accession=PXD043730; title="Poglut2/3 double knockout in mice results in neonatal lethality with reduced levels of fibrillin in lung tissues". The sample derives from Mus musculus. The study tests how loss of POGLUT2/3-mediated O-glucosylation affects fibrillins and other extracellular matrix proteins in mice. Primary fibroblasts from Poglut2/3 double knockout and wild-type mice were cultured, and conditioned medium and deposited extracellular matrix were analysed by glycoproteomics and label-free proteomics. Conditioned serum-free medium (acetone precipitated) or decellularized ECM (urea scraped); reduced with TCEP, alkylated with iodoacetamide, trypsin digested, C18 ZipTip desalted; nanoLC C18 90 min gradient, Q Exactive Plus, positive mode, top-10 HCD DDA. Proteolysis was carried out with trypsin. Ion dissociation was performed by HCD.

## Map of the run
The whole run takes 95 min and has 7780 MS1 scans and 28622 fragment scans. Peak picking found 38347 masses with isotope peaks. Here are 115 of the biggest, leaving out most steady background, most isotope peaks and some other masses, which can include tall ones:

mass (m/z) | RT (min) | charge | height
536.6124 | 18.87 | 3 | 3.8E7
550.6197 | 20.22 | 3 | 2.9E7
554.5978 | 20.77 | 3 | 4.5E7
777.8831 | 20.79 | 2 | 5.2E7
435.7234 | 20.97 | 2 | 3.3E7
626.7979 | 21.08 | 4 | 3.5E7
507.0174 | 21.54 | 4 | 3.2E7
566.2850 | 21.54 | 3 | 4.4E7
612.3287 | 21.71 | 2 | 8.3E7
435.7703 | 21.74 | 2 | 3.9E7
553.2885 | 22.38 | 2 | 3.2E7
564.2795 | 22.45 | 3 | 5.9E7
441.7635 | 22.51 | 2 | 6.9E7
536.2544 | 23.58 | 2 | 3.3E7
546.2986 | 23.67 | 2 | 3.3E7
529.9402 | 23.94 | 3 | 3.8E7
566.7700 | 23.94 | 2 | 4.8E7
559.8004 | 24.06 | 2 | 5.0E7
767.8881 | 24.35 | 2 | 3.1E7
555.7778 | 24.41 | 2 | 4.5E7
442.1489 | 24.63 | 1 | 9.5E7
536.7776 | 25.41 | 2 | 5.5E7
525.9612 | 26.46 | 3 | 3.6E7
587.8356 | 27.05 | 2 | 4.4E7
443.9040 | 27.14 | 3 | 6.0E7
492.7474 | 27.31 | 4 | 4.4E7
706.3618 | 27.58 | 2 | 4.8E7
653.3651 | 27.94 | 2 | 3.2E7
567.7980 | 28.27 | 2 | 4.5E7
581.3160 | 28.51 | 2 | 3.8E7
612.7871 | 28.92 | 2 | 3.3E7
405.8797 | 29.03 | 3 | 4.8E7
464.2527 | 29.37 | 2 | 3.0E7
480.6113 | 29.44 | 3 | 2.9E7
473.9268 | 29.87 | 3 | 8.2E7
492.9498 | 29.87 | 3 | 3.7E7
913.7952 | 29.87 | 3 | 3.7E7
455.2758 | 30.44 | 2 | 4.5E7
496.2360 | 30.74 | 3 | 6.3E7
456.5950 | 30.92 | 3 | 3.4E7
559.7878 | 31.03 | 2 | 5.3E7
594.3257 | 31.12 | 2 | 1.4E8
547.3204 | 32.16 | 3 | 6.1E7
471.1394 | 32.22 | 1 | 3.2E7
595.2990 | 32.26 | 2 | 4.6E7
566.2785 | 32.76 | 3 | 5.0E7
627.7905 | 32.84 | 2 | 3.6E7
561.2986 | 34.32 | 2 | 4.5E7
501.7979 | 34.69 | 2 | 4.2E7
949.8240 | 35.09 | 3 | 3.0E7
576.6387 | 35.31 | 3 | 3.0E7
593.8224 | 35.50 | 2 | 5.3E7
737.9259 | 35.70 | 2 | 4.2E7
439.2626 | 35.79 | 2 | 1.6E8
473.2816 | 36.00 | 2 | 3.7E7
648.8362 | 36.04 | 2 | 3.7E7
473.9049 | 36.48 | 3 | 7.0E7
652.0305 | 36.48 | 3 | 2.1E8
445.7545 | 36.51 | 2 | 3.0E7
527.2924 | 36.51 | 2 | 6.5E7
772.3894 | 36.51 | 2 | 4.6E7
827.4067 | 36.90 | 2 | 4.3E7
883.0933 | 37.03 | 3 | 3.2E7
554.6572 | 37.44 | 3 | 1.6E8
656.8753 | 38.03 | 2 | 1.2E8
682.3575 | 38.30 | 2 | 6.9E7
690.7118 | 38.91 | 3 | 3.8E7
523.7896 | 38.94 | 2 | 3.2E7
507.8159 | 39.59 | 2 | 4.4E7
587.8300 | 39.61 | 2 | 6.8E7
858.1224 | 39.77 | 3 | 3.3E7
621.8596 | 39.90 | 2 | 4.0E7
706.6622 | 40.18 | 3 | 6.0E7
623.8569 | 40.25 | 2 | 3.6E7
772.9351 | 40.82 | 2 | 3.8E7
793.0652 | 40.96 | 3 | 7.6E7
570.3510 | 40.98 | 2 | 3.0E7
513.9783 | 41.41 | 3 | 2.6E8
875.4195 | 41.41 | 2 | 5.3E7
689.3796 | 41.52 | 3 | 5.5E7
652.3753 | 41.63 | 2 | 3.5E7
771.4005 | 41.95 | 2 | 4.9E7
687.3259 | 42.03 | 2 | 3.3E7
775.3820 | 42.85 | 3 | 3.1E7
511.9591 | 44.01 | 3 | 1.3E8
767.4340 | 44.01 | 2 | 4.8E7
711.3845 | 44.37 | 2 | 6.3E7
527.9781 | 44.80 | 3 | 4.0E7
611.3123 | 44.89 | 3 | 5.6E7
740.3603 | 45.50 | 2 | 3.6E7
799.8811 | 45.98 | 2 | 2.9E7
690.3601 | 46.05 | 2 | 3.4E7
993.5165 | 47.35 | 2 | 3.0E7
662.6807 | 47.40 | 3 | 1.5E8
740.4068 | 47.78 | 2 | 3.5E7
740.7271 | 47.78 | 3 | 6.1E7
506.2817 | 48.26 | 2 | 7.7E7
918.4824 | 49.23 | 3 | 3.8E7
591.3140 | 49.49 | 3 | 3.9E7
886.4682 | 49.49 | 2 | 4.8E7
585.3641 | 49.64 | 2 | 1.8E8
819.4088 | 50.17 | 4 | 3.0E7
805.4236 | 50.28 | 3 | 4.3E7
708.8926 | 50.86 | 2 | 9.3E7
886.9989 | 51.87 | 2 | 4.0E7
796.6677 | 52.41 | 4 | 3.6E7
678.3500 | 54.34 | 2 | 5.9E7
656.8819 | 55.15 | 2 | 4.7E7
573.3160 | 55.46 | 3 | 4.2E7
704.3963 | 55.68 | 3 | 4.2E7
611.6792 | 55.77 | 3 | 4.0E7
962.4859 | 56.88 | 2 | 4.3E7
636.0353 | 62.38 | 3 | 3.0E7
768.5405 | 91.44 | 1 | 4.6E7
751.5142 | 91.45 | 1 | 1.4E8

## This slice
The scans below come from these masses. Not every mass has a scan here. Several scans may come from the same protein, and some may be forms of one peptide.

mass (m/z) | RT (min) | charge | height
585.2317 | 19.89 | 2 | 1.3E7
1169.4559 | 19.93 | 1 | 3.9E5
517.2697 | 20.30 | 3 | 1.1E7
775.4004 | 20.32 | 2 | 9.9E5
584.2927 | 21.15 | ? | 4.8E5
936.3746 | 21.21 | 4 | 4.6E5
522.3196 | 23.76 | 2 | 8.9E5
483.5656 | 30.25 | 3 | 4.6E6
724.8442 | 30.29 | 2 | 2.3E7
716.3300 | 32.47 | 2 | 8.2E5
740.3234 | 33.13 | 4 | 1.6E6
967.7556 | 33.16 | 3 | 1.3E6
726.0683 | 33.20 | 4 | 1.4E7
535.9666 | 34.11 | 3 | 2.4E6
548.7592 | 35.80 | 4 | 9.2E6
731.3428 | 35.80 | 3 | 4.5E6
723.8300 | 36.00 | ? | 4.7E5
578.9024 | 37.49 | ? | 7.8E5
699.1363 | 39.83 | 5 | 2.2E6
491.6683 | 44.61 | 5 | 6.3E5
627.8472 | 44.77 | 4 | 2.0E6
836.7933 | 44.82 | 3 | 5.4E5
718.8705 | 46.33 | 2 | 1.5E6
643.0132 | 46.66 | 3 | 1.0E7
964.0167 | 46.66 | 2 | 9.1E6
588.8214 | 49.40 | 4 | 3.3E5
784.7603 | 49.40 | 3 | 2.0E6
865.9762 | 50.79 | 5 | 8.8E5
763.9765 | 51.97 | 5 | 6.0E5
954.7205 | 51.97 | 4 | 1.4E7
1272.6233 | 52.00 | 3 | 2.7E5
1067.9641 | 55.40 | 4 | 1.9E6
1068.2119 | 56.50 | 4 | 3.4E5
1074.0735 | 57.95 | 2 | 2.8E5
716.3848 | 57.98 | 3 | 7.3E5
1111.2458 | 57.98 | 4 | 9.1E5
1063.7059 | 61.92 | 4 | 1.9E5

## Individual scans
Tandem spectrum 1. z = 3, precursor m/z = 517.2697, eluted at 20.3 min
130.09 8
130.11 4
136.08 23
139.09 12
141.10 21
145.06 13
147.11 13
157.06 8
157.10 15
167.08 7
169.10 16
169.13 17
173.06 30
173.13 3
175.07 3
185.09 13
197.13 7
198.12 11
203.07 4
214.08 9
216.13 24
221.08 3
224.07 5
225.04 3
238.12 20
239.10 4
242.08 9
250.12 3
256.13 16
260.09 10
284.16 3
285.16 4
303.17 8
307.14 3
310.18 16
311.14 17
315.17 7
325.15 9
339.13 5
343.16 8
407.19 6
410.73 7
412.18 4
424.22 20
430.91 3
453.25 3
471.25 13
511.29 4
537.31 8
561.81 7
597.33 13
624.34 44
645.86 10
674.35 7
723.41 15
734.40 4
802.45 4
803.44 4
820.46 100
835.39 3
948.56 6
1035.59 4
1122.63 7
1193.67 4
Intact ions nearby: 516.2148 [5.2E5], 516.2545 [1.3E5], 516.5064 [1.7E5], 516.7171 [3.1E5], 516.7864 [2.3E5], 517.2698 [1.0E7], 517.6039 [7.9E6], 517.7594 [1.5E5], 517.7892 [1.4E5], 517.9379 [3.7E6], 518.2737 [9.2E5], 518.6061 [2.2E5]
Proposed peptide: GDSPASSKPVSINYK - 99%
Source protein: Fibronectin (Fn1, P11276)
Ions assigned:
820.46 y7
624.34 y5
173.06 b2
216.13 internal SK
136.08 Imm-Y
141.10 internal PA-CO
238.12 internal SPA-H2O
424.22 y3
169.13 internal PV-CO
310.18 y2
256.13 internal SPA
169.10 internal PA
157.10 internal SP-CO
723.41 y6
185.09 internal SP
597.33 y11²⁺
145.06 a2
471.25 internal PASSK
147.11 y1
198.12 internal SK-H2O
645.86 y12²⁺
260.09 b3
242.08 b3-H2O
537.31 y4
303.17 internal SSK
130.09 y1-NH3
343.16 internal SPAS
157.06 internal SS-H2O
410.73 y7²⁺
1122.63 y10
167.08 internal SP-H2O
197.13 internal PV
561.81 y10²⁺
674.35 internal PVSINY
315.17 internal SIN
948.56 y8
407.19 y3-NH3
339.13 b4-H2O
1035.59 y9
203.07 internal DS
511.29 internal PVSIN
802.45 y7-H2O
285.16 internal SSK-H2O
1193.67 y11
284.16 internal PVS
430.91 y12³⁺
175.07 internal SS

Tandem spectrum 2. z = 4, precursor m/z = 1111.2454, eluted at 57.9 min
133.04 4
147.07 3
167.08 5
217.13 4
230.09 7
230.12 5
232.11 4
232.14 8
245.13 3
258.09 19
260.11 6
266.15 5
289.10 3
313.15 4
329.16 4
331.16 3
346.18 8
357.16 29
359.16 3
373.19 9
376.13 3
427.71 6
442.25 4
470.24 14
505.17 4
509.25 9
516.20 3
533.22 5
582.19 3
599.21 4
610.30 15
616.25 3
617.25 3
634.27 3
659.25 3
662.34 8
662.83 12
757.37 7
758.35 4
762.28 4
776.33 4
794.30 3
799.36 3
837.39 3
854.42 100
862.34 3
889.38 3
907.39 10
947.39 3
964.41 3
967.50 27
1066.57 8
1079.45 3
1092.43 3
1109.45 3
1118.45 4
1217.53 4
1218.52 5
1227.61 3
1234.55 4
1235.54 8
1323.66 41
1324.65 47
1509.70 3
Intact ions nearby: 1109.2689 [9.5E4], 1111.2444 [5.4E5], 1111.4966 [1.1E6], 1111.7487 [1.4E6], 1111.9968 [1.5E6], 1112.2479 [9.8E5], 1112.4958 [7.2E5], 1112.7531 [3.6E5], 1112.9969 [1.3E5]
Proposed peptide: QMLC(+57.02)TC(+57.02)LGN(+0.98)GVSC(+57.02)QETAVTQTYGGNSNGEPC(+57.02)VLPFTYNGR - 40% or QMLC(+57.02)TC(+57.02)LGNGVSC(+57.02)QETAVTQTYGGNSN(+0.98)GEPC(+57.02)VLPFTYNGR - 25% or QMLC(+57.02)TC(+57.02)LGNGVSC(+57.02)QETAVTQTYGGNSNGEPC(+57.02)VLPFTYNGR at M+1 - 10% or QMLC(+57.02)TC(+57.02)LGNGVSC(+57.02)QETAVTQTYGGN(+0.98)SNGEPC(+57.02)VLPFTYNGR - 5%
Source protein: Fibronectin (Fn1, P11276), if the peptide is right
Ions assigned (best match):
854.42 y7
1324.65 y11 iso1
1323.66 y11
357.16 internal PC(+57.02)V
967.50 y8
258.09 internal PC(+57.02)
610.30 y5
470.24 internal PC(+57.02)VL
907.39 b7
509.25 y4
373.19 b3
662.34 y11²⁺
232.14 y2
1235.54 b11
346.18 y3
1066.57 y9
757.37 y6
230.09 internal PC(+57.02)-CO
427.71 y7²⁺
260.11 b2
533.22 b4
1218.52 b11-H2O iso1
230.12 internal TQ
313.15 internal TQT-H2O
217.13 internal PF-CO
133.04 Imm-C(cam)
1217.53 b11-H2O
1118.45 b10-H2O
505.17 internal SC(+57.02)QE
232.11 a2
331.16 internal TQT
634.27 b5
516.20 b4-NH3
1079.45 b9
964.41 b8
289.10 internal C(+57.02)Q
794.30 b6
947.39 b8-NH3
837.39 y7-NH3
617.25 b5-NH3
1509.70 y13
616.25 b5-H2O
359.16 internal QET
245.13 internal PF
889.38 b7-H2O
376.13 internal SC(+57.02)Q

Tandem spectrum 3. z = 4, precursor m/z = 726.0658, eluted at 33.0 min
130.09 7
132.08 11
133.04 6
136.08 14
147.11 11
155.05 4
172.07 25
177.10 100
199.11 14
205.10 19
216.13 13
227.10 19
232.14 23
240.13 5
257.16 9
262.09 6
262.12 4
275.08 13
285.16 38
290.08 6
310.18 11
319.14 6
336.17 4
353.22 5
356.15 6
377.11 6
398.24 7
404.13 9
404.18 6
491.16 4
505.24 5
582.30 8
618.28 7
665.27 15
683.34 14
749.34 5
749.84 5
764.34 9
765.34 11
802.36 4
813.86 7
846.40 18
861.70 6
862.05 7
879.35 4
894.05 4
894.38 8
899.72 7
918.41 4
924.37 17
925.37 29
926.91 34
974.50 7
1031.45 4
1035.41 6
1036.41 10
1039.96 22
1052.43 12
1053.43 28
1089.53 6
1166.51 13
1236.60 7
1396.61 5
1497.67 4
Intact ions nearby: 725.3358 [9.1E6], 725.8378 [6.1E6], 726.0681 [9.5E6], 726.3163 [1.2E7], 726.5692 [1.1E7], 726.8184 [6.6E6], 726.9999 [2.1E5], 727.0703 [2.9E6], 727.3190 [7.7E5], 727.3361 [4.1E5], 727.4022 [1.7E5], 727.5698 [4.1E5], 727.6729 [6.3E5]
Proposed peptide: GFNC(+57.02)ESKPEPEETC(+57.02)FDKYTGNTYK - 99%
Source protein: Fibronectin (Fn1, P11276)
Ions assigned:
177.10 a2
926.91 y15²⁺
172.07 internal GN
1039.96 y17²⁺
227.10 internal PE
205.10 b2
846.40 y7
136.08 Imm-Y
683.34 y6
199.11 internal PE-CO
275.08 internal NC(+57.02)
216.13 internal SK
310.18 y2
765.34 y19³⁺
147.11 y1
404.13 internal NC(+57.02)E
813.86 y13²⁺
899.72 y22³⁺
618.28 y15³⁺
974.50 y8
1236.60 y10
130.09 y1-NH3
377.11 internal C(+57.02)ES
1089.53 y9
319.14 b3
133.04 Imm-C(cam)
861.70 y21³⁺
290.08 internal C(+57.02)E
262.09 internal TC(+57.02)
356.15 internal EPE
749.84 y12²⁺ iso1
1396.61 y11
749.34 y12²⁺
491.16 internal NC(+57.02)ES
1031.45 y17-NH3²⁺
262.12 internal FN
1497.67 y12

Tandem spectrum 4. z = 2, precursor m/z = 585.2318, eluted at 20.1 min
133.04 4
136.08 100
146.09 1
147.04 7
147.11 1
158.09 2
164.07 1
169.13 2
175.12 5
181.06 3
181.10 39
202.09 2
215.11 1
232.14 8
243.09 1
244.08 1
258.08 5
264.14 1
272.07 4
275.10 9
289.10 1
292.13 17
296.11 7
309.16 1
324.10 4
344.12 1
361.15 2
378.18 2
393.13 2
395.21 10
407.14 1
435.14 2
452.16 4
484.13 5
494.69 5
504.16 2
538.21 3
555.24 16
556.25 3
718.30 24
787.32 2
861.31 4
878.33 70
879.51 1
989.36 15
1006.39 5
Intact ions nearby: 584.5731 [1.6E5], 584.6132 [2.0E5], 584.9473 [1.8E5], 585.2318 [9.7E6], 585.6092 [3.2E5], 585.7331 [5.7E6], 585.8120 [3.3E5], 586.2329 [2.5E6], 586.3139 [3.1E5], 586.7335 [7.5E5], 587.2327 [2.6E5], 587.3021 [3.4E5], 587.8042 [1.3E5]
Proposed peptide: YQC(+57.02)YC(+57.02)YGR - 99%
Source protein: Fibronectin (Fn1, P11276)
Ions assigned:
136.08 Imm-Y
878.33 y6
718.30 y5
292.13 b2
555.24 y4
989.36 y7-NH3
395.21 y3
275.10 b2-NH3
232.14 y2
296.11 internal C(+57.02)Y-CO
175.12 y1
484.13 internal C(+57.02)YC(+57.02)
1006.39 y7
861.31 y6-NH3
452.16 b3
324.10 internal C(+57.02)Y
133.04 Imm-C(cam)
538.21 y4-NH3
158.09 y1-NH3
378.18 y3-NH3
435.14 b3-NH3
215.11 y2-NH3
264.14 a2
289.10 internal QC(+57.02)

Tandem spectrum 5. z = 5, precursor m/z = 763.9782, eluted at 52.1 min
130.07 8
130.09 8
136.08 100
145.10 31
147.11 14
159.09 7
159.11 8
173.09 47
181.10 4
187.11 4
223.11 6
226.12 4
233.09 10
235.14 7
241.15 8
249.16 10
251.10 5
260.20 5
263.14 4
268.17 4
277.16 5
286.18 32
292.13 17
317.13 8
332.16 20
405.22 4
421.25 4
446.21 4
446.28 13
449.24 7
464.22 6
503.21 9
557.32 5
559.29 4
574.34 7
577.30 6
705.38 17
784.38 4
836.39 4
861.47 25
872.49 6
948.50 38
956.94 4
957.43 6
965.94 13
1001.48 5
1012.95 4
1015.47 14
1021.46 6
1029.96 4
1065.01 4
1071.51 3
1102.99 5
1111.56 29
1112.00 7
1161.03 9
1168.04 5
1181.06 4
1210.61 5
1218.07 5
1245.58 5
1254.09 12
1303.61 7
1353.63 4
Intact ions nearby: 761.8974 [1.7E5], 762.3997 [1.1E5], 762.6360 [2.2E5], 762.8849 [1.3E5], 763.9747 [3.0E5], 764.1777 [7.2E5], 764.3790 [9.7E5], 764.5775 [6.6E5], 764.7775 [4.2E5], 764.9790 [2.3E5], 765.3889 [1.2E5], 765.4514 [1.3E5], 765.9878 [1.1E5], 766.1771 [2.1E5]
Proposed peptide: TAIYQPQTHPQPAPYGHC(+57.02)VTDSGVVYSVGMQWLK - 90%
Source protein: Fibronectin (Fn1, P11276)
Ions assigned:
136.08 Imm-Y
173.09 b2
948.50 y8
286.18 b3
145.10 a2
1111.56 y9
861.47 y7
332.16 internal APY
705.38 y5
292.13 internal YQ
147.11 y1
1015.47 b18-H2O²⁺
446.28 y3
1254.09 b23²⁺
233.09 internal YS-H2O
249.16 internal IY-CO
159.11 internal SV-CO
130.09 y1-NH3
317.13 internal GMQ
1303.61 b24²⁺
159.09 Imm-W
235.14 internal VY-CO
574.34 y4
449.24 b4
464.22 internal PQTH
577.30 b5
223.11 internal YS-CO
260.20 y2
251.10 internal YS
557.32 y4-NH3
277.16 internal IY
263.14 internal VY
421.25 a4
1065.01 b19-H2O²⁺
559.29 b5-H2O
405.22 internal IYQ
187.11 internal SV
226.12 internal QP
268.17 b3-H2O
836.39 b23³⁺

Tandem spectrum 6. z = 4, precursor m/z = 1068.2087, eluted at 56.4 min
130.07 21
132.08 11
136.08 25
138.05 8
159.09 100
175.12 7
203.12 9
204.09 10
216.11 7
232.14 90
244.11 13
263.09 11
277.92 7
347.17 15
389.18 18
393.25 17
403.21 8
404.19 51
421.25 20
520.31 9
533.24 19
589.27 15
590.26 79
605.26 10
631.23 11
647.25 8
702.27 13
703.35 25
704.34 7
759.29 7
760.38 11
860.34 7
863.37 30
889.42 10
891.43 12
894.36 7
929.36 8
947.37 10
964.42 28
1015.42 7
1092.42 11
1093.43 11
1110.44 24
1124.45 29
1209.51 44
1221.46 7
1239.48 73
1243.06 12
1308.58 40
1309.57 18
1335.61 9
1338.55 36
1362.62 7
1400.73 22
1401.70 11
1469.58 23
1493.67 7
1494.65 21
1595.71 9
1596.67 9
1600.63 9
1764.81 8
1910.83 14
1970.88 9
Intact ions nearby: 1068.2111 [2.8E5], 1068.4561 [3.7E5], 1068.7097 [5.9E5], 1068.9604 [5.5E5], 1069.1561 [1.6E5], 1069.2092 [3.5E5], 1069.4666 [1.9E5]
Proposed peptide: C(+57.02)FDHAAGTSYVVGETWEKPYQGWMMVDC(+57.02)TC(+57.02)LGEGN(+0.98)GR - 99%
Source protein: Fibronectin (Fn1, P11276)
Ions assigned:
159.09 Imm-W
232.14 y2
590.26 y6
1239.48 y11
404.19 y4
1209.51 b11
1308.58 b12
1338.55 y12
863.37 y8
1124.45 y10
964.42 y9
703.35 y7
136.08 Imm-Y
1110.44 b10
1469.58 y13
1494.65 b14
533.24 y5
389.18 internal PYQ
347.17 y3
1910.83 b17
702.27 b6
244.11 internal GW
1093.43 b10-H2O iso1
1092.42 b10-H2O
263.09 internal MM
631.23 b5
605.26 b11²⁺
947.37 b9
1595.71 b15
1600.63 y14
1335.61 b23²⁺
929.36 b9-H2O
175.12 y1
1221.46 y11-H2O
216.11 internal GW-CO
860.34 b8
759.29 b7

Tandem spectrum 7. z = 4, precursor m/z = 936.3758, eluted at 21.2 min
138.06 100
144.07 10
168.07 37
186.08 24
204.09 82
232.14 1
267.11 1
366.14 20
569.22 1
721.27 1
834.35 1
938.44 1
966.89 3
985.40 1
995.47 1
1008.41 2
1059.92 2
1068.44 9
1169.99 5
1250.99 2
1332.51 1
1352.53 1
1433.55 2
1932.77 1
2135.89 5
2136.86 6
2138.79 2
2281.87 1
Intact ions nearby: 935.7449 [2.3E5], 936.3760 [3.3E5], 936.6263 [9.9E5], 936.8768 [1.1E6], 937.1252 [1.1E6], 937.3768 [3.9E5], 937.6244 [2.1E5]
Proposed peptide: HEEGHMLNC(+57.02)TC(+57.02)FGQGR, glycosylated (about 1810 Da of glycan, composition uncertain) - 90%
Source protein: Fibronectin (Fn1, P11276)
Ions assigned:
138.06 ox HexNAc fragment
204.09 ox HexNAc
168.07 ox HexNAc-2H2O
186.08 ox HexNAc-H2O
366.14 ox HexHexNAc
144.07 ox HexNAc fragment
1068.44 Y1²⁺
1169.99 Y2²⁺
2135.89 Y1
1250.99 Y3²⁺
267.11 b2
834.35 b7
985.40 y8
721.27 b6
232.14 y2

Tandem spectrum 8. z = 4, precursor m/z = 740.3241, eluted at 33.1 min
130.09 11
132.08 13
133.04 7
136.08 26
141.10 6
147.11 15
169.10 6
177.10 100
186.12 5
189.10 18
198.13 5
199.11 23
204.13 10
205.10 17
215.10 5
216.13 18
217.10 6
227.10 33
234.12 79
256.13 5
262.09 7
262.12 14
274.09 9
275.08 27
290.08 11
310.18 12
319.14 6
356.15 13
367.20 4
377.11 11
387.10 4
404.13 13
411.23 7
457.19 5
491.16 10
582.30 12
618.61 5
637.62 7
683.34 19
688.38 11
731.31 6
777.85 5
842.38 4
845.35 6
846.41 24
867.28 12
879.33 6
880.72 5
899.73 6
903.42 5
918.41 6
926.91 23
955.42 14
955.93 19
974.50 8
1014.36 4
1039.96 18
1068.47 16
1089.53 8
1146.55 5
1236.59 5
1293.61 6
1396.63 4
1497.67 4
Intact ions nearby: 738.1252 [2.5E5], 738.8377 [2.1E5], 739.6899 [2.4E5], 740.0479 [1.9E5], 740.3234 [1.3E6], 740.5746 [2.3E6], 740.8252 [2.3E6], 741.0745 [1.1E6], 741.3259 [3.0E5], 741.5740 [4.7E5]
Proposed peptide: no confident match

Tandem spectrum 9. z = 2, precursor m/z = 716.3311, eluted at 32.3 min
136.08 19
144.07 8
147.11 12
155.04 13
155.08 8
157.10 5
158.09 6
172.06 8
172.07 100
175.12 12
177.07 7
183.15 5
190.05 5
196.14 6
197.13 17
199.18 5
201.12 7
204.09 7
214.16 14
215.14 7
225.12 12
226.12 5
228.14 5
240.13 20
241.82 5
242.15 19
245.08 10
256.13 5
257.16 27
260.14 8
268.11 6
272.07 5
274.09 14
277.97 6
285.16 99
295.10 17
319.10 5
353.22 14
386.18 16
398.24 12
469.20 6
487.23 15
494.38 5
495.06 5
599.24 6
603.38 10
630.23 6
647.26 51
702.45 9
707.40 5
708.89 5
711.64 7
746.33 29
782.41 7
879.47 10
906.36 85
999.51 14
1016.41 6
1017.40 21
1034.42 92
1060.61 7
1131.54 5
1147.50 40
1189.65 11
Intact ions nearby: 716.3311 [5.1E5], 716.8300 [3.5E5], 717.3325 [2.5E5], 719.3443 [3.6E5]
Proposed peptide: GNLLQC(+57.02)VC(+57.02)TGN(-17.03)GR - 70%
Source protein: Fibronectin (Fn1, P11276), if the peptide is right
Ions assigned:
172.07 b2
285.16 b3
1034.42 y9
906.36 y8
647.26 y6
1147.50 y10
746.33 y7
257.16 a3
1017.40 y9-NH3
242.15 internal LQ
386.18 y4
487.23 y5
214.16 internal LQ-CO
155.04 b2-NH3
175.12 y1
398.24 b4
630.23 y6-NH3
1016.41 y9-H2O
158.09 y1-NH3
228.14 internal NL

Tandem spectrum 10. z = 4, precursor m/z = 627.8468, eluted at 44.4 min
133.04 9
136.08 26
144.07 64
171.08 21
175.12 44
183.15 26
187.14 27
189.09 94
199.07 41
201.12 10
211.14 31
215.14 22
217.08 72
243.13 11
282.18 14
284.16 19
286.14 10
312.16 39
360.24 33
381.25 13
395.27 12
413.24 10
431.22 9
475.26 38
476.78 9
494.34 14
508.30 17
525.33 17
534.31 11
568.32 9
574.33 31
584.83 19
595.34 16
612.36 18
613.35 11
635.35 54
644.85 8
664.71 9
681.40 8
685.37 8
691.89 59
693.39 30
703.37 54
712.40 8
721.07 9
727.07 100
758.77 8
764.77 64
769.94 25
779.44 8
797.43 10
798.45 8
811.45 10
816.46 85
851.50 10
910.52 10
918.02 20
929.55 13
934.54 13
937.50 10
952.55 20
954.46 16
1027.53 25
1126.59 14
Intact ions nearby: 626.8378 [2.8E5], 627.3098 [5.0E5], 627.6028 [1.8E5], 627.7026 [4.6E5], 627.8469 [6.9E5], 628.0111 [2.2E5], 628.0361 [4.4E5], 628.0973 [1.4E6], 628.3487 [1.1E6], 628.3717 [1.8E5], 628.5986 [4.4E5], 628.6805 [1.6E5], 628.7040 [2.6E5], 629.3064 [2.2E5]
Proposed peptide: DTLTSRPAQGVITTLENVSPPRR - 99%
Source protein: Fibronectin (Fn1, P11276)
Ions assigned:
727.07 y20³⁺
189.09 a2
217.08 b2
764.77 y21³⁺
691.89 y12²⁺
635.35 y11²⁺
175.12 y1
199.07 b2-H2O
312.16 b3-H2O
693.39 y19³⁺
187.14 internal TL-CO
1027.53 b10
769.94 y14²⁺
215.14 internal TL
918.02 y17²⁺
284.16 internal VSP
584.83 y10²⁺
612.36 y5
508.30 y4-NH3
525.33 y4
1126.59 b11
243.13 internal LE
534.31 y9²⁺
413.24 y7²⁺
937.50 y8-NH3
431.22 b4
798.45 y22³⁺

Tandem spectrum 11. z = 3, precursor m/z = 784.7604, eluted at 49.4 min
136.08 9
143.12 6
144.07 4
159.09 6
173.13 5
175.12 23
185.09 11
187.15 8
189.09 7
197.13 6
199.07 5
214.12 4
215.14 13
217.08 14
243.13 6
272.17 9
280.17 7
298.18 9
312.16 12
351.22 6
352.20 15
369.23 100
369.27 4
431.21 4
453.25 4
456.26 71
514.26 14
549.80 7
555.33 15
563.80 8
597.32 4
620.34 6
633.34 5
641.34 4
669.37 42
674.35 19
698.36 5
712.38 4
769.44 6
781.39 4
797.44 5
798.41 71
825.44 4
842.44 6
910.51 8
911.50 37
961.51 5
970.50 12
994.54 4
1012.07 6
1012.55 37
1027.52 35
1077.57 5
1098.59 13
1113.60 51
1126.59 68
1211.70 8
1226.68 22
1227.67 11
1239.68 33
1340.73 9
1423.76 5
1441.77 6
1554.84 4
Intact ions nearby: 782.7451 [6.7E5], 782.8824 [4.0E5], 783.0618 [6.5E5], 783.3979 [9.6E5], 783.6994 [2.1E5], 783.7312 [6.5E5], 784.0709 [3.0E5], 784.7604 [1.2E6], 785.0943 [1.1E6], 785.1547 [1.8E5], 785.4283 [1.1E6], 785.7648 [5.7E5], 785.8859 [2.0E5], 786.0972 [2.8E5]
Relative to scan 10, the neutral mass is about 156.10 Da lighter. Recurring here: scan 10's b2, b4, b10, b11 and y1. Moved by the same mass: scan 10's y4 to 369.23 (y3 here), y5 to 456.26 (y4 here).
Proposed peptide: DTLTSRPAQGVITTLENVSPPR - 99%
Source protein: Fibronectin (Fn1, P11276)
Ions assigned:
369.23 y3
456.26 y4
798.41 y7
1126.59 b11
1113.60 y10
669.37 y6
1012.55 y9
911.50 y8
1027.52 b10
1239.68 b12
175.12 y1
1226.68 y11
674.35 b6
555.33 y5
352.20 y3-NH3
514.26 b10²⁺
217.08 b2
215.14 internal TL
1098.59 a11
312.16 b3-H2O
970.50 b9
185.09 internal SP
272.17 y2
1340.73 b13
187.15 internal TL-CO
563.80 b11²⁺
189.09 a2
1441.77 b14
842.44 b8
620.34 b12²⁺
351.22 y3-H2O
197.13 internal TL-H2O
243.13 internal LE
1423.76 b14-H2O
199.07 b2-H2O
781.39 y7-NH3
431.21 b4
1554.84 b15
712.38 b14-H2O²⁺
214.12 internal NV
994.54 y9-H2O

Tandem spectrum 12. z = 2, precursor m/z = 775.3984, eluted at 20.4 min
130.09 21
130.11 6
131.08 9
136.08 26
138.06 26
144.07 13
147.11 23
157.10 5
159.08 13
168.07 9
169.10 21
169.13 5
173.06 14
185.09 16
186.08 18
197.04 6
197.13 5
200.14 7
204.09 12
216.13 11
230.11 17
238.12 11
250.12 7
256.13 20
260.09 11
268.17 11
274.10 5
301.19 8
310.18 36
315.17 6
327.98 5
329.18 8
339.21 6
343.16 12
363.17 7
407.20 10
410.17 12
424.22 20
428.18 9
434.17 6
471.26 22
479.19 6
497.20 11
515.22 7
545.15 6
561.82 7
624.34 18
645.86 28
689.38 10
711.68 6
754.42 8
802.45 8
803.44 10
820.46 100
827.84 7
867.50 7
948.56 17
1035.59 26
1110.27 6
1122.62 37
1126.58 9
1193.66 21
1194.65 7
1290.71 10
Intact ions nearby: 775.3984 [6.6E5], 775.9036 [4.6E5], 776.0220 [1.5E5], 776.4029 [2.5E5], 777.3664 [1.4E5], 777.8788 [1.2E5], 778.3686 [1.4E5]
Same neutral mass as scan 1, at another charge and at about the same time. The peaks in common include that scan's y3, y5, y7, y8, y9, y10, y11 and y12²⁺.
Proposed peptide: GDSPASSKPVSINYK - 99%
Source protein: Fibronectin (Fn1, P11276)
Ions assigned:
820.46 y7
1122.62 y10
310.18 y2
645.86 y12²⁺
1035.59 y9
136.08 Imm-Y
147.11 y1
471.26 internal PASSK
130.09 y1-NH3
1193.66 y11
169.10 internal PA
424.22 y3
256.13 internal SPA
624.34 y5
948.56 y8
185.09 internal SP
173.06 b2
159.08 internal AS
343.16 internal SPAS
410.17 b5-H2O
238.12 internal SPA-H2O
497.20 b6-H2O
260.09 b3
216.13 internal SK
407.20 y3-NH3
1290.71 y12
803.44 y7-NH3
689.38 y13²⁺
131.08 internal AS-CO
1126.58 b12
428.18 b5
802.45 y7-H2O
315.17 internal SIN
157.10 internal SP-CO
197.13 internal PV
169.13 internal PV-CO

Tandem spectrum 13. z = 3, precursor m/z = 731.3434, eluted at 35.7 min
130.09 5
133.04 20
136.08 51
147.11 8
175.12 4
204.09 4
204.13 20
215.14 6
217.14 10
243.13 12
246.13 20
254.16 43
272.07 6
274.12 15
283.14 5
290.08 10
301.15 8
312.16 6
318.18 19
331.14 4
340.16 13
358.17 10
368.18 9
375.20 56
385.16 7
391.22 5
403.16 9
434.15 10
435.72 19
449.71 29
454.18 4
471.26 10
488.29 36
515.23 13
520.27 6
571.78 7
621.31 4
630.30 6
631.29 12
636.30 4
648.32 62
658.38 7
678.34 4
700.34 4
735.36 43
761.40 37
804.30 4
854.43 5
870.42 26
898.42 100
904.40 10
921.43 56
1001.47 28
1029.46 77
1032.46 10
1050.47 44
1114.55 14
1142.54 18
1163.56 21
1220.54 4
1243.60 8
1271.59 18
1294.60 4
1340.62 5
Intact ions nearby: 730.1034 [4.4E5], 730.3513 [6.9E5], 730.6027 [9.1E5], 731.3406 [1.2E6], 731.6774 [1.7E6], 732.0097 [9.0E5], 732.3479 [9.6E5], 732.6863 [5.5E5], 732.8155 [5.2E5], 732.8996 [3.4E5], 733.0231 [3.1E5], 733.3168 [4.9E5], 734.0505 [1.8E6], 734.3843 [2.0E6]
Proposed peptide: RPHETGGYMLEC(+57.02)LC(+57.02)LGNGK - 99%
Source protein: Fibronectin (Fn1, P11276)
Ions assigned:
898.42 b8
1029.46 b9
648.32 y6
921.43 y8
375.20 y4
136.08 Imm-Y
1050.47 y9
735.36 b7
254.16 b2
761.40 y7
488.29 y5
449.71 b8²⁺
1001.47 a9
870.42 a8
1163.56 y10
246.13 internal C(+57.02)L-CO
204.13 y2
133.04 Imm-C(cam)
318.18 y3
1271.59 b11
1142.54 b10
274.12 internal C(+57.02)L
1114.55 a10
515.23 b9²⁺
243.13 internal LE
631.29 y6-NH3
434.15 internal C(+57.02)LC(+57.02)
471.26 y5-NH3
1032.46 y9-H2O
358.17 y4-NH3
290.08 internal EC(+57.02)
904.40 y8-NH3
368.18 b7²⁺
403.16 internal LEC(+57.02)
147.11 y1
1243.60 a11
301.15 y3-NH3
385.16 internal LEC(+57.02)-H2O
571.78 b10²⁺
215.14 internal LE-CO
272.07 internal EC(+57.02)-H2O
520.27 b4
130.09 y1-NH3
391.22 b3
636.30 b11²⁺
678.34 b6
1294.60 y11
331.14 internal C(+57.02)LG
621.31 b5

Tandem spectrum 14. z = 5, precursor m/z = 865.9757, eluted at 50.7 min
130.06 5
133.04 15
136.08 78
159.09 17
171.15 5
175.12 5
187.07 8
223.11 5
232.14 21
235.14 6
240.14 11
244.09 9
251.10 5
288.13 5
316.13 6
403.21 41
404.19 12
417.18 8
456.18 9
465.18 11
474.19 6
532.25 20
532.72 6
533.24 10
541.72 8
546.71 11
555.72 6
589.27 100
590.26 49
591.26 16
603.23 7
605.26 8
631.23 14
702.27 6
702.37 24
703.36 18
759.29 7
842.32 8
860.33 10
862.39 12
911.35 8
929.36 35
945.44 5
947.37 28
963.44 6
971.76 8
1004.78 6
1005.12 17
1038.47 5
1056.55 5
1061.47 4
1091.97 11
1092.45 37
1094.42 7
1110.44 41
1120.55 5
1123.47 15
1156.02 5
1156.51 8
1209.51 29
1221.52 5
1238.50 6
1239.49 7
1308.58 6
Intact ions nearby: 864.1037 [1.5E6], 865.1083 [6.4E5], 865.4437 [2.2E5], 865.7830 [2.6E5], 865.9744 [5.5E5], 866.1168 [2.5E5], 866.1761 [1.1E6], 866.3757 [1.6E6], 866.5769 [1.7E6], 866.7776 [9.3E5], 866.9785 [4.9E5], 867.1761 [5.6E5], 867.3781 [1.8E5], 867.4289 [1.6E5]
Proposed peptide: not identified

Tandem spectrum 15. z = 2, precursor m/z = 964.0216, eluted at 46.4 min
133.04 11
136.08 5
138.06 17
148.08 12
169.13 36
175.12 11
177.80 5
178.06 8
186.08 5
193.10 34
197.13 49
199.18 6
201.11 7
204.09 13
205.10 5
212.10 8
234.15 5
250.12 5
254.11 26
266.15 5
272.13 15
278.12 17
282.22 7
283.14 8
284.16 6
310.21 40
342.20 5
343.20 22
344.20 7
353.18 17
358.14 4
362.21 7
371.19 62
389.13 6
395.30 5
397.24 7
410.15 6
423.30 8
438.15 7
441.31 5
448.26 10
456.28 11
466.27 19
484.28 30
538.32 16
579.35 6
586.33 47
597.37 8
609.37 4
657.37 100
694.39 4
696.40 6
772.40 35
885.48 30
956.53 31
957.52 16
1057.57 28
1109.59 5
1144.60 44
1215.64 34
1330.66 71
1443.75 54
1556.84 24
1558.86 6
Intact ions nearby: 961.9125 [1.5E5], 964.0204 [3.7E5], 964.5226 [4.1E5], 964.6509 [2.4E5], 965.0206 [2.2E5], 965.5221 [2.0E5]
Proposed peptide: SSPVIIDASTAIDAPSNLR - 90%
Source protein: Fibronectin (Fn1, P11276)
Ions assigned:
657.37 y6
1330.66 y13
371.19 b4
1443.75 y14
197.13 internal PV
586.33 y5
1144.60 y11
310.21 internal PVI
169.13 internal PV-CO
772.40 y7
1215.64 y12
956.53 y9
484.28 b5
885.48 y8
1057.57 y10
254.11 b3-H2O
1556.84 y15
343.20 a4
466.27 b5-H2O
353.18 b4-H2O
538.32 internal PVIID
272.13 b3
456.28 a5
175.12 y1
423.30 internal PVII
597.37 b6
397.24 internal SPVI
284.16 internal SPV
579.35 b6-H2O
342.20 internal IID
266.15 internal SPV-H2O
694.39 b7-H2O

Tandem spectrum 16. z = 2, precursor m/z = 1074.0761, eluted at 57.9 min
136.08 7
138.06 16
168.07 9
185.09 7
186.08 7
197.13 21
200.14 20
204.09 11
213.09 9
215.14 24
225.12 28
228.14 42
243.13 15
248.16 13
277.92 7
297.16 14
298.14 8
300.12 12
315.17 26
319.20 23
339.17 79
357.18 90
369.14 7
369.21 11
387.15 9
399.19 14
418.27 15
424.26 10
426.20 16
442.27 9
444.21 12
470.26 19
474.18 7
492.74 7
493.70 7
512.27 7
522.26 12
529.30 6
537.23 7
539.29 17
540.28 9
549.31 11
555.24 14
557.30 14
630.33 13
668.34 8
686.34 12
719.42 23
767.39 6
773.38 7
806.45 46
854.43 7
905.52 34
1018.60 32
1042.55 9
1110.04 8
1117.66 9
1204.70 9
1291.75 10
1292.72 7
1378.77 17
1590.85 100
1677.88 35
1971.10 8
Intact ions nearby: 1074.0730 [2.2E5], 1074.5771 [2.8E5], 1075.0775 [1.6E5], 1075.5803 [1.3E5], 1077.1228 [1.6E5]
Proposed peptide: EINLSPDSSSVIVSGLMVATK - 99%
Source protein: Fibronectin (Fn1, P11276)
Ions assigned:
1590.85 y16
357.18 b3
339.17 b3-H2O
806.45 y8
228.14 internal IN
1677.88 y17
905.52 y9
1018.60 y10
225.12 b2-H2O
315.17 internal NLS
215.14 a2
719.42 y7
319.20 y3
200.14 internal IN-CO
470.26 b4
1378.77 y14
539.29 b5-H2O
243.13 b2
418.27 y4
297.16 internal NLS-H2O
557.30 b5
248.16 y2
300.12 internal SPD
549.31 y5
1117.66 y11
387.15 internal SPDS
442.27 a4
213.09 internal PD
1204.70 y12
185.09 internal SP
474.18 internal PDSSS
529.30 a5

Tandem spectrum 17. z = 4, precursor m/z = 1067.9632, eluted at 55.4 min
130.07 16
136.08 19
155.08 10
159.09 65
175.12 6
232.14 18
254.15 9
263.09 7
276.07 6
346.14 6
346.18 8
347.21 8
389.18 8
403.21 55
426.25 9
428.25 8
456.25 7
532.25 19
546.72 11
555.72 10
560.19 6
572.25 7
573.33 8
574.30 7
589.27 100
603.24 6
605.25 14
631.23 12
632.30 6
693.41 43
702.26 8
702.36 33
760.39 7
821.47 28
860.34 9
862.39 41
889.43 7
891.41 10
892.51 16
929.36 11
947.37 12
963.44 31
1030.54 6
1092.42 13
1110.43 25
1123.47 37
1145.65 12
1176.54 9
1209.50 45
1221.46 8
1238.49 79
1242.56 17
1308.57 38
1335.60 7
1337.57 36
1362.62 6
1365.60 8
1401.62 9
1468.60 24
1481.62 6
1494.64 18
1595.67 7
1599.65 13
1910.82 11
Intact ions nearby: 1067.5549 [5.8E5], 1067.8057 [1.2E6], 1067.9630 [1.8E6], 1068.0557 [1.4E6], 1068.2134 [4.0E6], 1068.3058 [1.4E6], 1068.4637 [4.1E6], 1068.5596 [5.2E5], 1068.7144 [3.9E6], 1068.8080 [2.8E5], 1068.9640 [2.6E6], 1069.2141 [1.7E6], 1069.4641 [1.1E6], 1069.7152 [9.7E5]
Against scan 6, this peptide measures about 0.98 Da lighter. Shared peaks include scan 6's b11²⁺, b12, b14, b15, b17, b23²⁺, y1 and y2. Shifted by that mass: that scan's y3 to 346.18, y4 to 403.21, y5 to 532.25, y6 to 589.27, y7 to 702.36.
Proposed peptide: C(+57.02)FDHAAGTSYVVGETWEKPYQGWMMVDC(+57.02)TC(+57.02)LGEGNGR - 99%
Source protein: Fibronectin (Fn1, P11276)
Ions assigned:
589.27 y6
1238.49 y11
159.09 Imm-W
403.21 y4
1209.50 b11
862.39 y8
1308.57 b12
1123.47 y10
1337.57 y12
702.36 y7
963.44 y9
1110.43 b10
1468.60 y13
136.08 Imm-Y
532.25 y5
232.14 y2
1494.64 b14
1242.56 b22²⁺
605.25 b11²⁺
1599.65 y14
1092.42 b10-H2O
631.23 b5
947.37 b9
546.72 b10-H2O²⁺
1910.82 b17
929.36 b9-H2O
555.72 b10²⁺
860.34 b8
1365.60 b13
702.26 b6
1221.46 y11-NH3
389.18 internal PYQ
346.18 y3
1595.67 b15
263.09 internal MM
1335.60 b23²⁺
572.25 y6-NH3
560.19 b4
276.07 internal DC(+57.02)
603.24 a5
175.12 y1
346.14 internal MVD

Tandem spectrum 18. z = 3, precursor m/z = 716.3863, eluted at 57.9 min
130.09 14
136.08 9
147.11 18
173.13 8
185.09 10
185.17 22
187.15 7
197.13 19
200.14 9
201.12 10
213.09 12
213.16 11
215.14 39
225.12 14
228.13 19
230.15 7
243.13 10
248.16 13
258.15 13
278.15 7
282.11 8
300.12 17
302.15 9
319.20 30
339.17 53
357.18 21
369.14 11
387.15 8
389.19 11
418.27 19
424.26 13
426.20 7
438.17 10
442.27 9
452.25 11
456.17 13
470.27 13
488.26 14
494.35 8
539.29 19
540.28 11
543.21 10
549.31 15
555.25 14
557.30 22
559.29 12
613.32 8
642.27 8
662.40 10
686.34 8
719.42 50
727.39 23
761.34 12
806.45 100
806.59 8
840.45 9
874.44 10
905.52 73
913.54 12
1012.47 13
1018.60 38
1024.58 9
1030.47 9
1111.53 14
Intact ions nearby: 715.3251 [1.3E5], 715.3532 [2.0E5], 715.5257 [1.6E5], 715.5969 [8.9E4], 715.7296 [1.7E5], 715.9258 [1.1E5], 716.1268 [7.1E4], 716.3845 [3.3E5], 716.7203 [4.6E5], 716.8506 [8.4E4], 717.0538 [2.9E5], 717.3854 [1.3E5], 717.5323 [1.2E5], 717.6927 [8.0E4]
The same neutral mass as scan 16, at another charge and at about the same time. Shared peaks include that scan's y2, y3, y4, y5, y7, y8, y9 and y10.
Proposed peptide: EINLSPDSSSVIVSGLMVATK - 99%
Source protein: Fibronectin (Fn1, P11276)
Ions assigned:
806.45 y8
905.52 y9
339.17 b3-H2O
719.42 y7
215.14 a2
1018.60 y10
319.20 y3
185.17 internal VI-CO
557.30 b5
357.18 b3
418.27 y4
539.29 b5-H2O
228.13 internal IN
147.11 y1
300.12 internal SPD
549.31 y5
1111.53 b11-H2O
130.09 y1-NH3
225.12 b2-H2O
1012.47 b10-H2O
258.15 internal SGL
470.27 b4
248.16 y2
213.09 internal PD
213.16 internal VI
452.25 b4-H2O
389.19 internal SGLM
201.12 y4-NH3²⁺
243.13 b2
185.09 internal SP
662.40 y6
200.14 internal IN-CO
1030.47 b10
442.27 a4
302.15 internal GLM
282.11 internal SPD-H2O
387.15 internal SPDS
230.15 y2-H2O

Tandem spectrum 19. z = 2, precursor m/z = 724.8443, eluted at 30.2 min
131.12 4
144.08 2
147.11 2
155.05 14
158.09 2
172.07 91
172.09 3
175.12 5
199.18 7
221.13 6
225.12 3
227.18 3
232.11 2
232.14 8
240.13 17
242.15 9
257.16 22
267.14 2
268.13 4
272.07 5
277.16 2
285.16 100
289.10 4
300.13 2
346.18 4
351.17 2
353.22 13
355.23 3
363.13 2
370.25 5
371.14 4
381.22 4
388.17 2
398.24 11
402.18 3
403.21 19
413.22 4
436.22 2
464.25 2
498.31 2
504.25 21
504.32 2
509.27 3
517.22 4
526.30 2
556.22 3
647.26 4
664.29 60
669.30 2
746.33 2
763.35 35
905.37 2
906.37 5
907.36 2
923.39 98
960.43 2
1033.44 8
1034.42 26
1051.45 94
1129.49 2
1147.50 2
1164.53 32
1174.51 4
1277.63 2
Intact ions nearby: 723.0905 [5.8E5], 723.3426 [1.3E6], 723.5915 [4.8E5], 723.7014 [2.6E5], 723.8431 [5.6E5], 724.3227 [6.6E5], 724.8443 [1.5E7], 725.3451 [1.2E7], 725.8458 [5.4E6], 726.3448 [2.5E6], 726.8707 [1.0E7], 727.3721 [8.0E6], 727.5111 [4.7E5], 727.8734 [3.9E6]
Proposed peptide: GNLLQC(+57.02)VC(+57.02)TGNGR - 99%
Source protein: Fibronectin (Fn1, P11276)
Ions assigned:
285.16 b3
923.39 y8
1051.45 y9
172.07 b2
664.29 y6
763.35 y7
1164.53 y10
1034.42 y9-NH3
257.16 a3
504.25 y5
403.21 y4
155.05 b2-NH3
398.24 b4
242.15 internal LQ
1033.44 y9-H2O
232.14 y2
199.18 internal LL-CO
175.12 y1
370.25 a4
346.18 y3
647.26 y6-NH3
289.10 internal QC(+57.02)
381.22 b4-NH3
517.22 y9-H2O²⁺
268.13 b3-NH3
402.18 internal LQC(+57.02)
227.18 internal LL
355.23 internal LLQ
509.27 b5-NH3
526.30 b5
267.14 b3-H2O
388.17 internal QC(+57.02)V
905.37 y8-H2O
746.33 y7-NH3
158.09 y1-NH3
1147.50 y10-NH3
498.31 a5
144.08 a2

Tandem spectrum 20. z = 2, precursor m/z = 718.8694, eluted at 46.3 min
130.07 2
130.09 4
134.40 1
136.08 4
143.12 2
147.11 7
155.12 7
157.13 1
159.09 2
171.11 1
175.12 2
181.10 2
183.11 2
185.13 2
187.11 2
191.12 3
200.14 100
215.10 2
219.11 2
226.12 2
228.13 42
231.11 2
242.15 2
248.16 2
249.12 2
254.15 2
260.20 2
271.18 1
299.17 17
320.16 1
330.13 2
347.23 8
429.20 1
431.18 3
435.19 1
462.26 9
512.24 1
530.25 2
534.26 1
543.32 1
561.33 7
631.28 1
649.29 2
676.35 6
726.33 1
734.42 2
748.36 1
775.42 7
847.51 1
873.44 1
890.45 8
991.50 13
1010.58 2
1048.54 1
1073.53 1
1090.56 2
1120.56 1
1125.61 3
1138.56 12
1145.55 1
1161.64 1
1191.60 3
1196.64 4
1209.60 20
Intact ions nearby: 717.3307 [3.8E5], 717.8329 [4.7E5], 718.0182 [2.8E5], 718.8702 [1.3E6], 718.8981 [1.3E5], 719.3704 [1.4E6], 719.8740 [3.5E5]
Proposed peptide: (+57.02)-GLAFTDVDVDSIK - 70%
Source protein: Fibronectin (Fn1, P11276), if the peptide is right
Ions assigned:
200.14 a2
228.13 b2
1209.60 y11
299.17 b3
991.50 y9
1138.56 y10
462.26 y4
347.23 y3
890.45 y8
775.42 y7
147.11 y1
561.33 y5
676.35 y6
130.09 y1-NH3
191.12 internal AF-CO
431.18 internal TDVD
1191.60 y11-H2O
219.11 internal AF
231.11 internal FT-H2O
330.13 internal DVD
215.10 internal DV
260.20 y2
187.11 internal DV-CO
249.12 internal FT
185.13 internal LA
271.18 a3
320.16 internal AFT
435.19 internal AFTD
1120.56 y10-H2O
543.32 y5-H2O
157.13 internal LA-CO

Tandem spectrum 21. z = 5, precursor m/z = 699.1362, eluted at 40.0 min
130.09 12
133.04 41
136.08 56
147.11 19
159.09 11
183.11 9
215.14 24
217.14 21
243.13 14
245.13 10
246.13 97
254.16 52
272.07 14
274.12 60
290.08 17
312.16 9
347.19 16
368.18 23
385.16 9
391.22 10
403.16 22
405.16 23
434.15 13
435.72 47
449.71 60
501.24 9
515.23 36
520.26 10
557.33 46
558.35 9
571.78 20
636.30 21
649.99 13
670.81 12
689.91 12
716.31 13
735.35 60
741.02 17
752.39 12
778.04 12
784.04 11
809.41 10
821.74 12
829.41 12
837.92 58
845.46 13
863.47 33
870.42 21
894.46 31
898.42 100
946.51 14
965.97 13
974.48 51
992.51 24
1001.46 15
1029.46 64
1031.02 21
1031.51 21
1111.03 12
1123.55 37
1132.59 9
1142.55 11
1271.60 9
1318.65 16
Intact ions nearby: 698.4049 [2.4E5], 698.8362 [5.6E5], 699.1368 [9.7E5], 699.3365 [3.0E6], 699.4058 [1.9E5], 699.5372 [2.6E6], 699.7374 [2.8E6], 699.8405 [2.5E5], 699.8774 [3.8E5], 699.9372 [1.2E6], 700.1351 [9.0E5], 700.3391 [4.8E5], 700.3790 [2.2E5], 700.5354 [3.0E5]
Against scan 13, this peptide measures about 1299.64 Da heavier. The peaks in common include that scan's b8²⁺, b9, b9²⁺, b10, b10²⁺, b11, b11²⁺ and y1.
Proposed peptide: RPHETGGYMLEC(+57.02)LC(+57.02)LGNGKGEWTC(+57.02)KPIAEK - 99%
Source protein: Fibronectin (Fn1, P11276)
Ions assigned:
898.42 b8
246.13 internal C(+57.02)L-CO
1029.46 b9
735.35 b7
274.12 internal C(+57.02)L
449.71 b8²⁺
837.92 y15²⁺
136.08 Imm-Y
254.16 b2
974.48 y17²⁺
557.33 y5
133.04 Imm-C(cam)
515.23 b9²⁺
894.46 y16²⁺
215.14 internal LE-CO
368.18 b7²⁺
403.16 internal LEC(+57.02)
636.30 b11²⁺
217.14 internal ML-CO
870.42 a8
1031.02 y18²⁺
571.78 b10²⁺
147.11 y1
290.08 internal EC(+57.02)
741.02 y19³⁺
347.19 y3
1318.65 y11
1001.46 a9
946.51 y8
243.13 internal LE
272.07 internal EC(+57.02)-H2O
649.99 y17³⁺
965.97 y17-NH3²⁺
845.46 y7
434.15 internal C(+57.02)LC(+57.02)
716.31 b12²⁺
130.09 y1-NH3
829.41 y15-NH3²⁺
821.74 y21³⁺
752.39 y13²⁺
1111.03 y19²⁺
1142.55 b10
159.09 Imm-W
784.04 y20³⁺
391.22 b3
520.26 b4
245.13 internal ML
809.41 y14²⁺
1132.59 y9
385.16 internal LEC(+57.02)-H2O
1271.60 b11

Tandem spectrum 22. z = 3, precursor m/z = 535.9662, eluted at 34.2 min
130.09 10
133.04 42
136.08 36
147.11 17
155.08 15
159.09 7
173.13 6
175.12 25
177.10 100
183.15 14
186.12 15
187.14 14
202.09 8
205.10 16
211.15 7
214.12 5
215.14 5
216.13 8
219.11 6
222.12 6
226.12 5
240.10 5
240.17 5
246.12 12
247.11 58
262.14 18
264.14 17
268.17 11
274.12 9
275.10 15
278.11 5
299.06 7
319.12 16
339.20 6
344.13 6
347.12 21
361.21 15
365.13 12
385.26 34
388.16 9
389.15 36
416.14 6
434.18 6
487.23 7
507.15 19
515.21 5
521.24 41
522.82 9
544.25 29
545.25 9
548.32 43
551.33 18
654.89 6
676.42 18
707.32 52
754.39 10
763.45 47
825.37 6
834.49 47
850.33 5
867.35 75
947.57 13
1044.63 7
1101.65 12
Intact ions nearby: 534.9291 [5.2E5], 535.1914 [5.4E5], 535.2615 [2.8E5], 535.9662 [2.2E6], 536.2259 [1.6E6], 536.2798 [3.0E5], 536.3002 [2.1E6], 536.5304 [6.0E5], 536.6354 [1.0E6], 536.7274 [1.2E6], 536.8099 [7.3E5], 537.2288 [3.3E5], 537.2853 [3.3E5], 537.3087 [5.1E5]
Proposed peptide: QYNVGPLASKYPLR - 99%
Source protein: Fibronectin (Fn1, P11276)
Ions assigned:
763.45 y6
834.49 y7
548.32 y4
389.15 b3-NH3
136.08 Imm-Y
385.26 y3
544.25 b5-H2O
175.12 y1
676.42 y5
551.33 y10²⁺
264.14 a2
275.10 b2-NH3
947.57 y8
1101.65 y10
268.17 internal GPL
754.39 b7-H2O
388.16 b3-H2O
274.12 b2-H2O
522.82 y9²⁺
487.23 b4-H2O
1044.63 y9
339.20 internal GPLA
Apparently also in the isolation window: GFC(+57.02)WC(+57.02)VDK, 2+, precursor 536.22. Ions: y1 147.11, b2 205.10, y2 262.14, y3 361.21, b3 365.13, y4 521.24, y5 707.32, y6 867.35

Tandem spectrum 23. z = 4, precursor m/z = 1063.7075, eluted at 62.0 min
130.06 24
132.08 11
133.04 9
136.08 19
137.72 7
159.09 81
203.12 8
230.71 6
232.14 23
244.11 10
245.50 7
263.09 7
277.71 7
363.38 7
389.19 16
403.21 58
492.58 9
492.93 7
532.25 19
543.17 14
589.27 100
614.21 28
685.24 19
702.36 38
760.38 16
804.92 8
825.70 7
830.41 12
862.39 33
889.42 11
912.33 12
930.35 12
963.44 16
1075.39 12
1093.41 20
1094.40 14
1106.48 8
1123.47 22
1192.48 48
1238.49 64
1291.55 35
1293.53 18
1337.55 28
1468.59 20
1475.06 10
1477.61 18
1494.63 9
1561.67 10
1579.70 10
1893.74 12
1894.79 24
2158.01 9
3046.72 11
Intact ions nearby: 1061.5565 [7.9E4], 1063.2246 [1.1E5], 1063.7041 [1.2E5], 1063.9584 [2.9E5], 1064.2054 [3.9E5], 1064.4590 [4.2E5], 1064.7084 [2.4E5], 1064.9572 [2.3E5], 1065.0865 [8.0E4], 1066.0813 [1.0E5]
Relative to scan 17, the neutral mass is about 17.02 Da lighter. The peaks in common include scan 17's y6, y7, y8, y9, y10, y11, y12 and y13. Moved by the same mass: that scan's b4 to 543.17, b5 to 614.21, b6 to 685.24, b9 to 930.35, b10 to 1093.41.
Proposed peptide: C(+39.99)FDHAAGTSYVVGETWEKPYQGWMMVDC(+57.02)TC(+57.02)LGEGNGR - 70%
Source protein: Fibronectin (Fn1, P11276), if the peptide is right
Ions assigned:
589.27 y6
159.09 Imm-W
1238.49 y11
403.21 y4
1192.48 b11
702.36 y7
1291.55 b12
862.39 y8
1337.55 y12
614.21 b5
232.14 y2
1123.47 y10
1468.59 y13
1093.41 b10
136.08 Imm-Y
532.25 y5
685.24 b6
1477.61 b14
389.19 internal PYQ
963.44 y9
543.17 b4
1075.39 b10-H2O
912.33 b9-H2O
930.35 b9
244.11 internal GW
133.04 Imm-C(cam)
263.09 a2

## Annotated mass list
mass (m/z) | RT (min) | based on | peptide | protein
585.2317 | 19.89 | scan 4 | YQC(+57.02)YC(+57.02)YGR | Fn1
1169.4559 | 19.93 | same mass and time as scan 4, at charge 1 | YQC(+57.02)YC(+57.02)YGR | Fn1
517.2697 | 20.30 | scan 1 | GDSPASSKPVSINYK | Fn1
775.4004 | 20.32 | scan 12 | GDSPASSKPVSINYK | Fn1
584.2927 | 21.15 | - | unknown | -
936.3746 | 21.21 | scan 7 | HEEGHMLNC(+57.02)TC(+57.02)FGQGR, glycosylated (about 1810 Da of glycan, composition uncertain) | Fn1
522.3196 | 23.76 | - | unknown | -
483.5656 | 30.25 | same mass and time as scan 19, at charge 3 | GNLLQC(+57.02)VC(+57.02)TGNGR | Fn1
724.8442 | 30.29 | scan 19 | GNLLQC(+57.02)VC(+57.02)TGNGR | Fn1
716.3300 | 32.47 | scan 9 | GNLLQC(+57.02)VC(+57.02)TGN(-17.03)GR (uncertain) | Fn1, if the peptide is right
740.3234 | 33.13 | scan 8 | unknown | -
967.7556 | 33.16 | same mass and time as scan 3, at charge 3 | GFNC(+57.02)ESKPEPEETC(+57.02)FDKYTGNTYK | Fn1
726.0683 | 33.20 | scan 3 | GFNC(+57.02)ESKPEPEETC(+57.02)FDKYTGNTYK | Fn1
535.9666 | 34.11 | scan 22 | QYNVGPLASKYPLR | Fn1
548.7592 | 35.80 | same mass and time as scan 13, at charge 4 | RPHETGGYMLEC(+57.02)LC(+57.02)LGNGK | Fn1
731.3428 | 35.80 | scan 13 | RPHETGGYMLEC(+57.02)LC(+57.02)LGNGK | Fn1
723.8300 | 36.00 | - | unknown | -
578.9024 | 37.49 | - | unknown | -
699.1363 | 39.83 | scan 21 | RPHETGGYMLEC(+57.02)LC(+57.02)LGNGKGEWTC(+57.02)KPIAEK | Fn1
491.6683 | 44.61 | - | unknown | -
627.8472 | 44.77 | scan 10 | DTLTSRPAQGVITTLENVSPPRR | Fn1
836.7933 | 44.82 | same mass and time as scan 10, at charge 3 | DTLTSRPAQGVITTLENVSPPRR | Fn1
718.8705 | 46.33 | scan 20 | (+57.02)-GLAFTDVDVDSIK (uncertain) | Fn1, if the peptide is right
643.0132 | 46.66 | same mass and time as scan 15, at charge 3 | SSPVIIDASTAIDAPSNLR | Fn1
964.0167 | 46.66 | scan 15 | SSPVIIDASTAIDAPSNLR | Fn1
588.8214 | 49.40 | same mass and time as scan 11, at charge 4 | DTLTSRPAQGVITTLENVSPPR | Fn1
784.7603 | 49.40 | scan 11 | DTLTSRPAQGVITTLENVSPPR | Fn1
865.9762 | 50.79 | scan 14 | unknown | -
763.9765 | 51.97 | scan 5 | TAIYQPQTHPQPAPYGHC(+57.02)VTDSGVVYSVGMQWLK | Fn1
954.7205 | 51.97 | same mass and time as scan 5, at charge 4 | TAIYQPQTHPQPAPYGHC(+57.02)VTDSGVVYSVGMQWLK | Fn1
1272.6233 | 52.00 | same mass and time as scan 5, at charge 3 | TAIYQPQTHPQPAPYGHC(+57.02)VTDSGVVYSVGMQWLK | Fn1
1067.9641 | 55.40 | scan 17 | C(+57.02)FDHAAGTSYVVGETWEKPYQGWMMVDC(+57.02)TC(+57.02)LGEGNGR | Fn1
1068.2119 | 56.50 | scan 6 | C(+57.02)FDHAAGTSYVVGETWEKPYQGWMMVDC(+57.02)TC(+57.02)LGEGN(+0.98)GR | Fn1
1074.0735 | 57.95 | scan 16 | EINLSPDSSSVIVSGLMVATK | Fn1
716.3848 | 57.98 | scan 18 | EINLSPDSSSVIVSGLMVATK | Fn1
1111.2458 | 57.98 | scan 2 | QMLC(+57.02)TC(+57.02)LGN(+0.98)GVSC(+57.02)QETAVTQTYGGNSNGEPC(+57.02)VLPFTYNGR (only a guess) | Fn1, if the peptide is right
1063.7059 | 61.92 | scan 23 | C(+39.99)FDHAAGTSYVVGETWEKPYQGWMMVDC(+57.02)TC(+57.02)LGEGNGR (uncertain) | Fn1, if the peptide is right

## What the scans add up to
- Scans 1, 3, 4, 5, 6, 7, 10, 11, 12, 13, 15, 16, 17, 18, 19, 21 and 22: 14 peptides of Fibronectin (Fn1, P11276). These scans cover residues 85-108, 157-223, 254-266, 291-324, 535-550, 585-592, 1040-1053, 1615-1629, 1857-1877, 1887-1909 and 1982-2000 of its 2477 residues. Scans 2, 9, 20 and 23 may belong here too.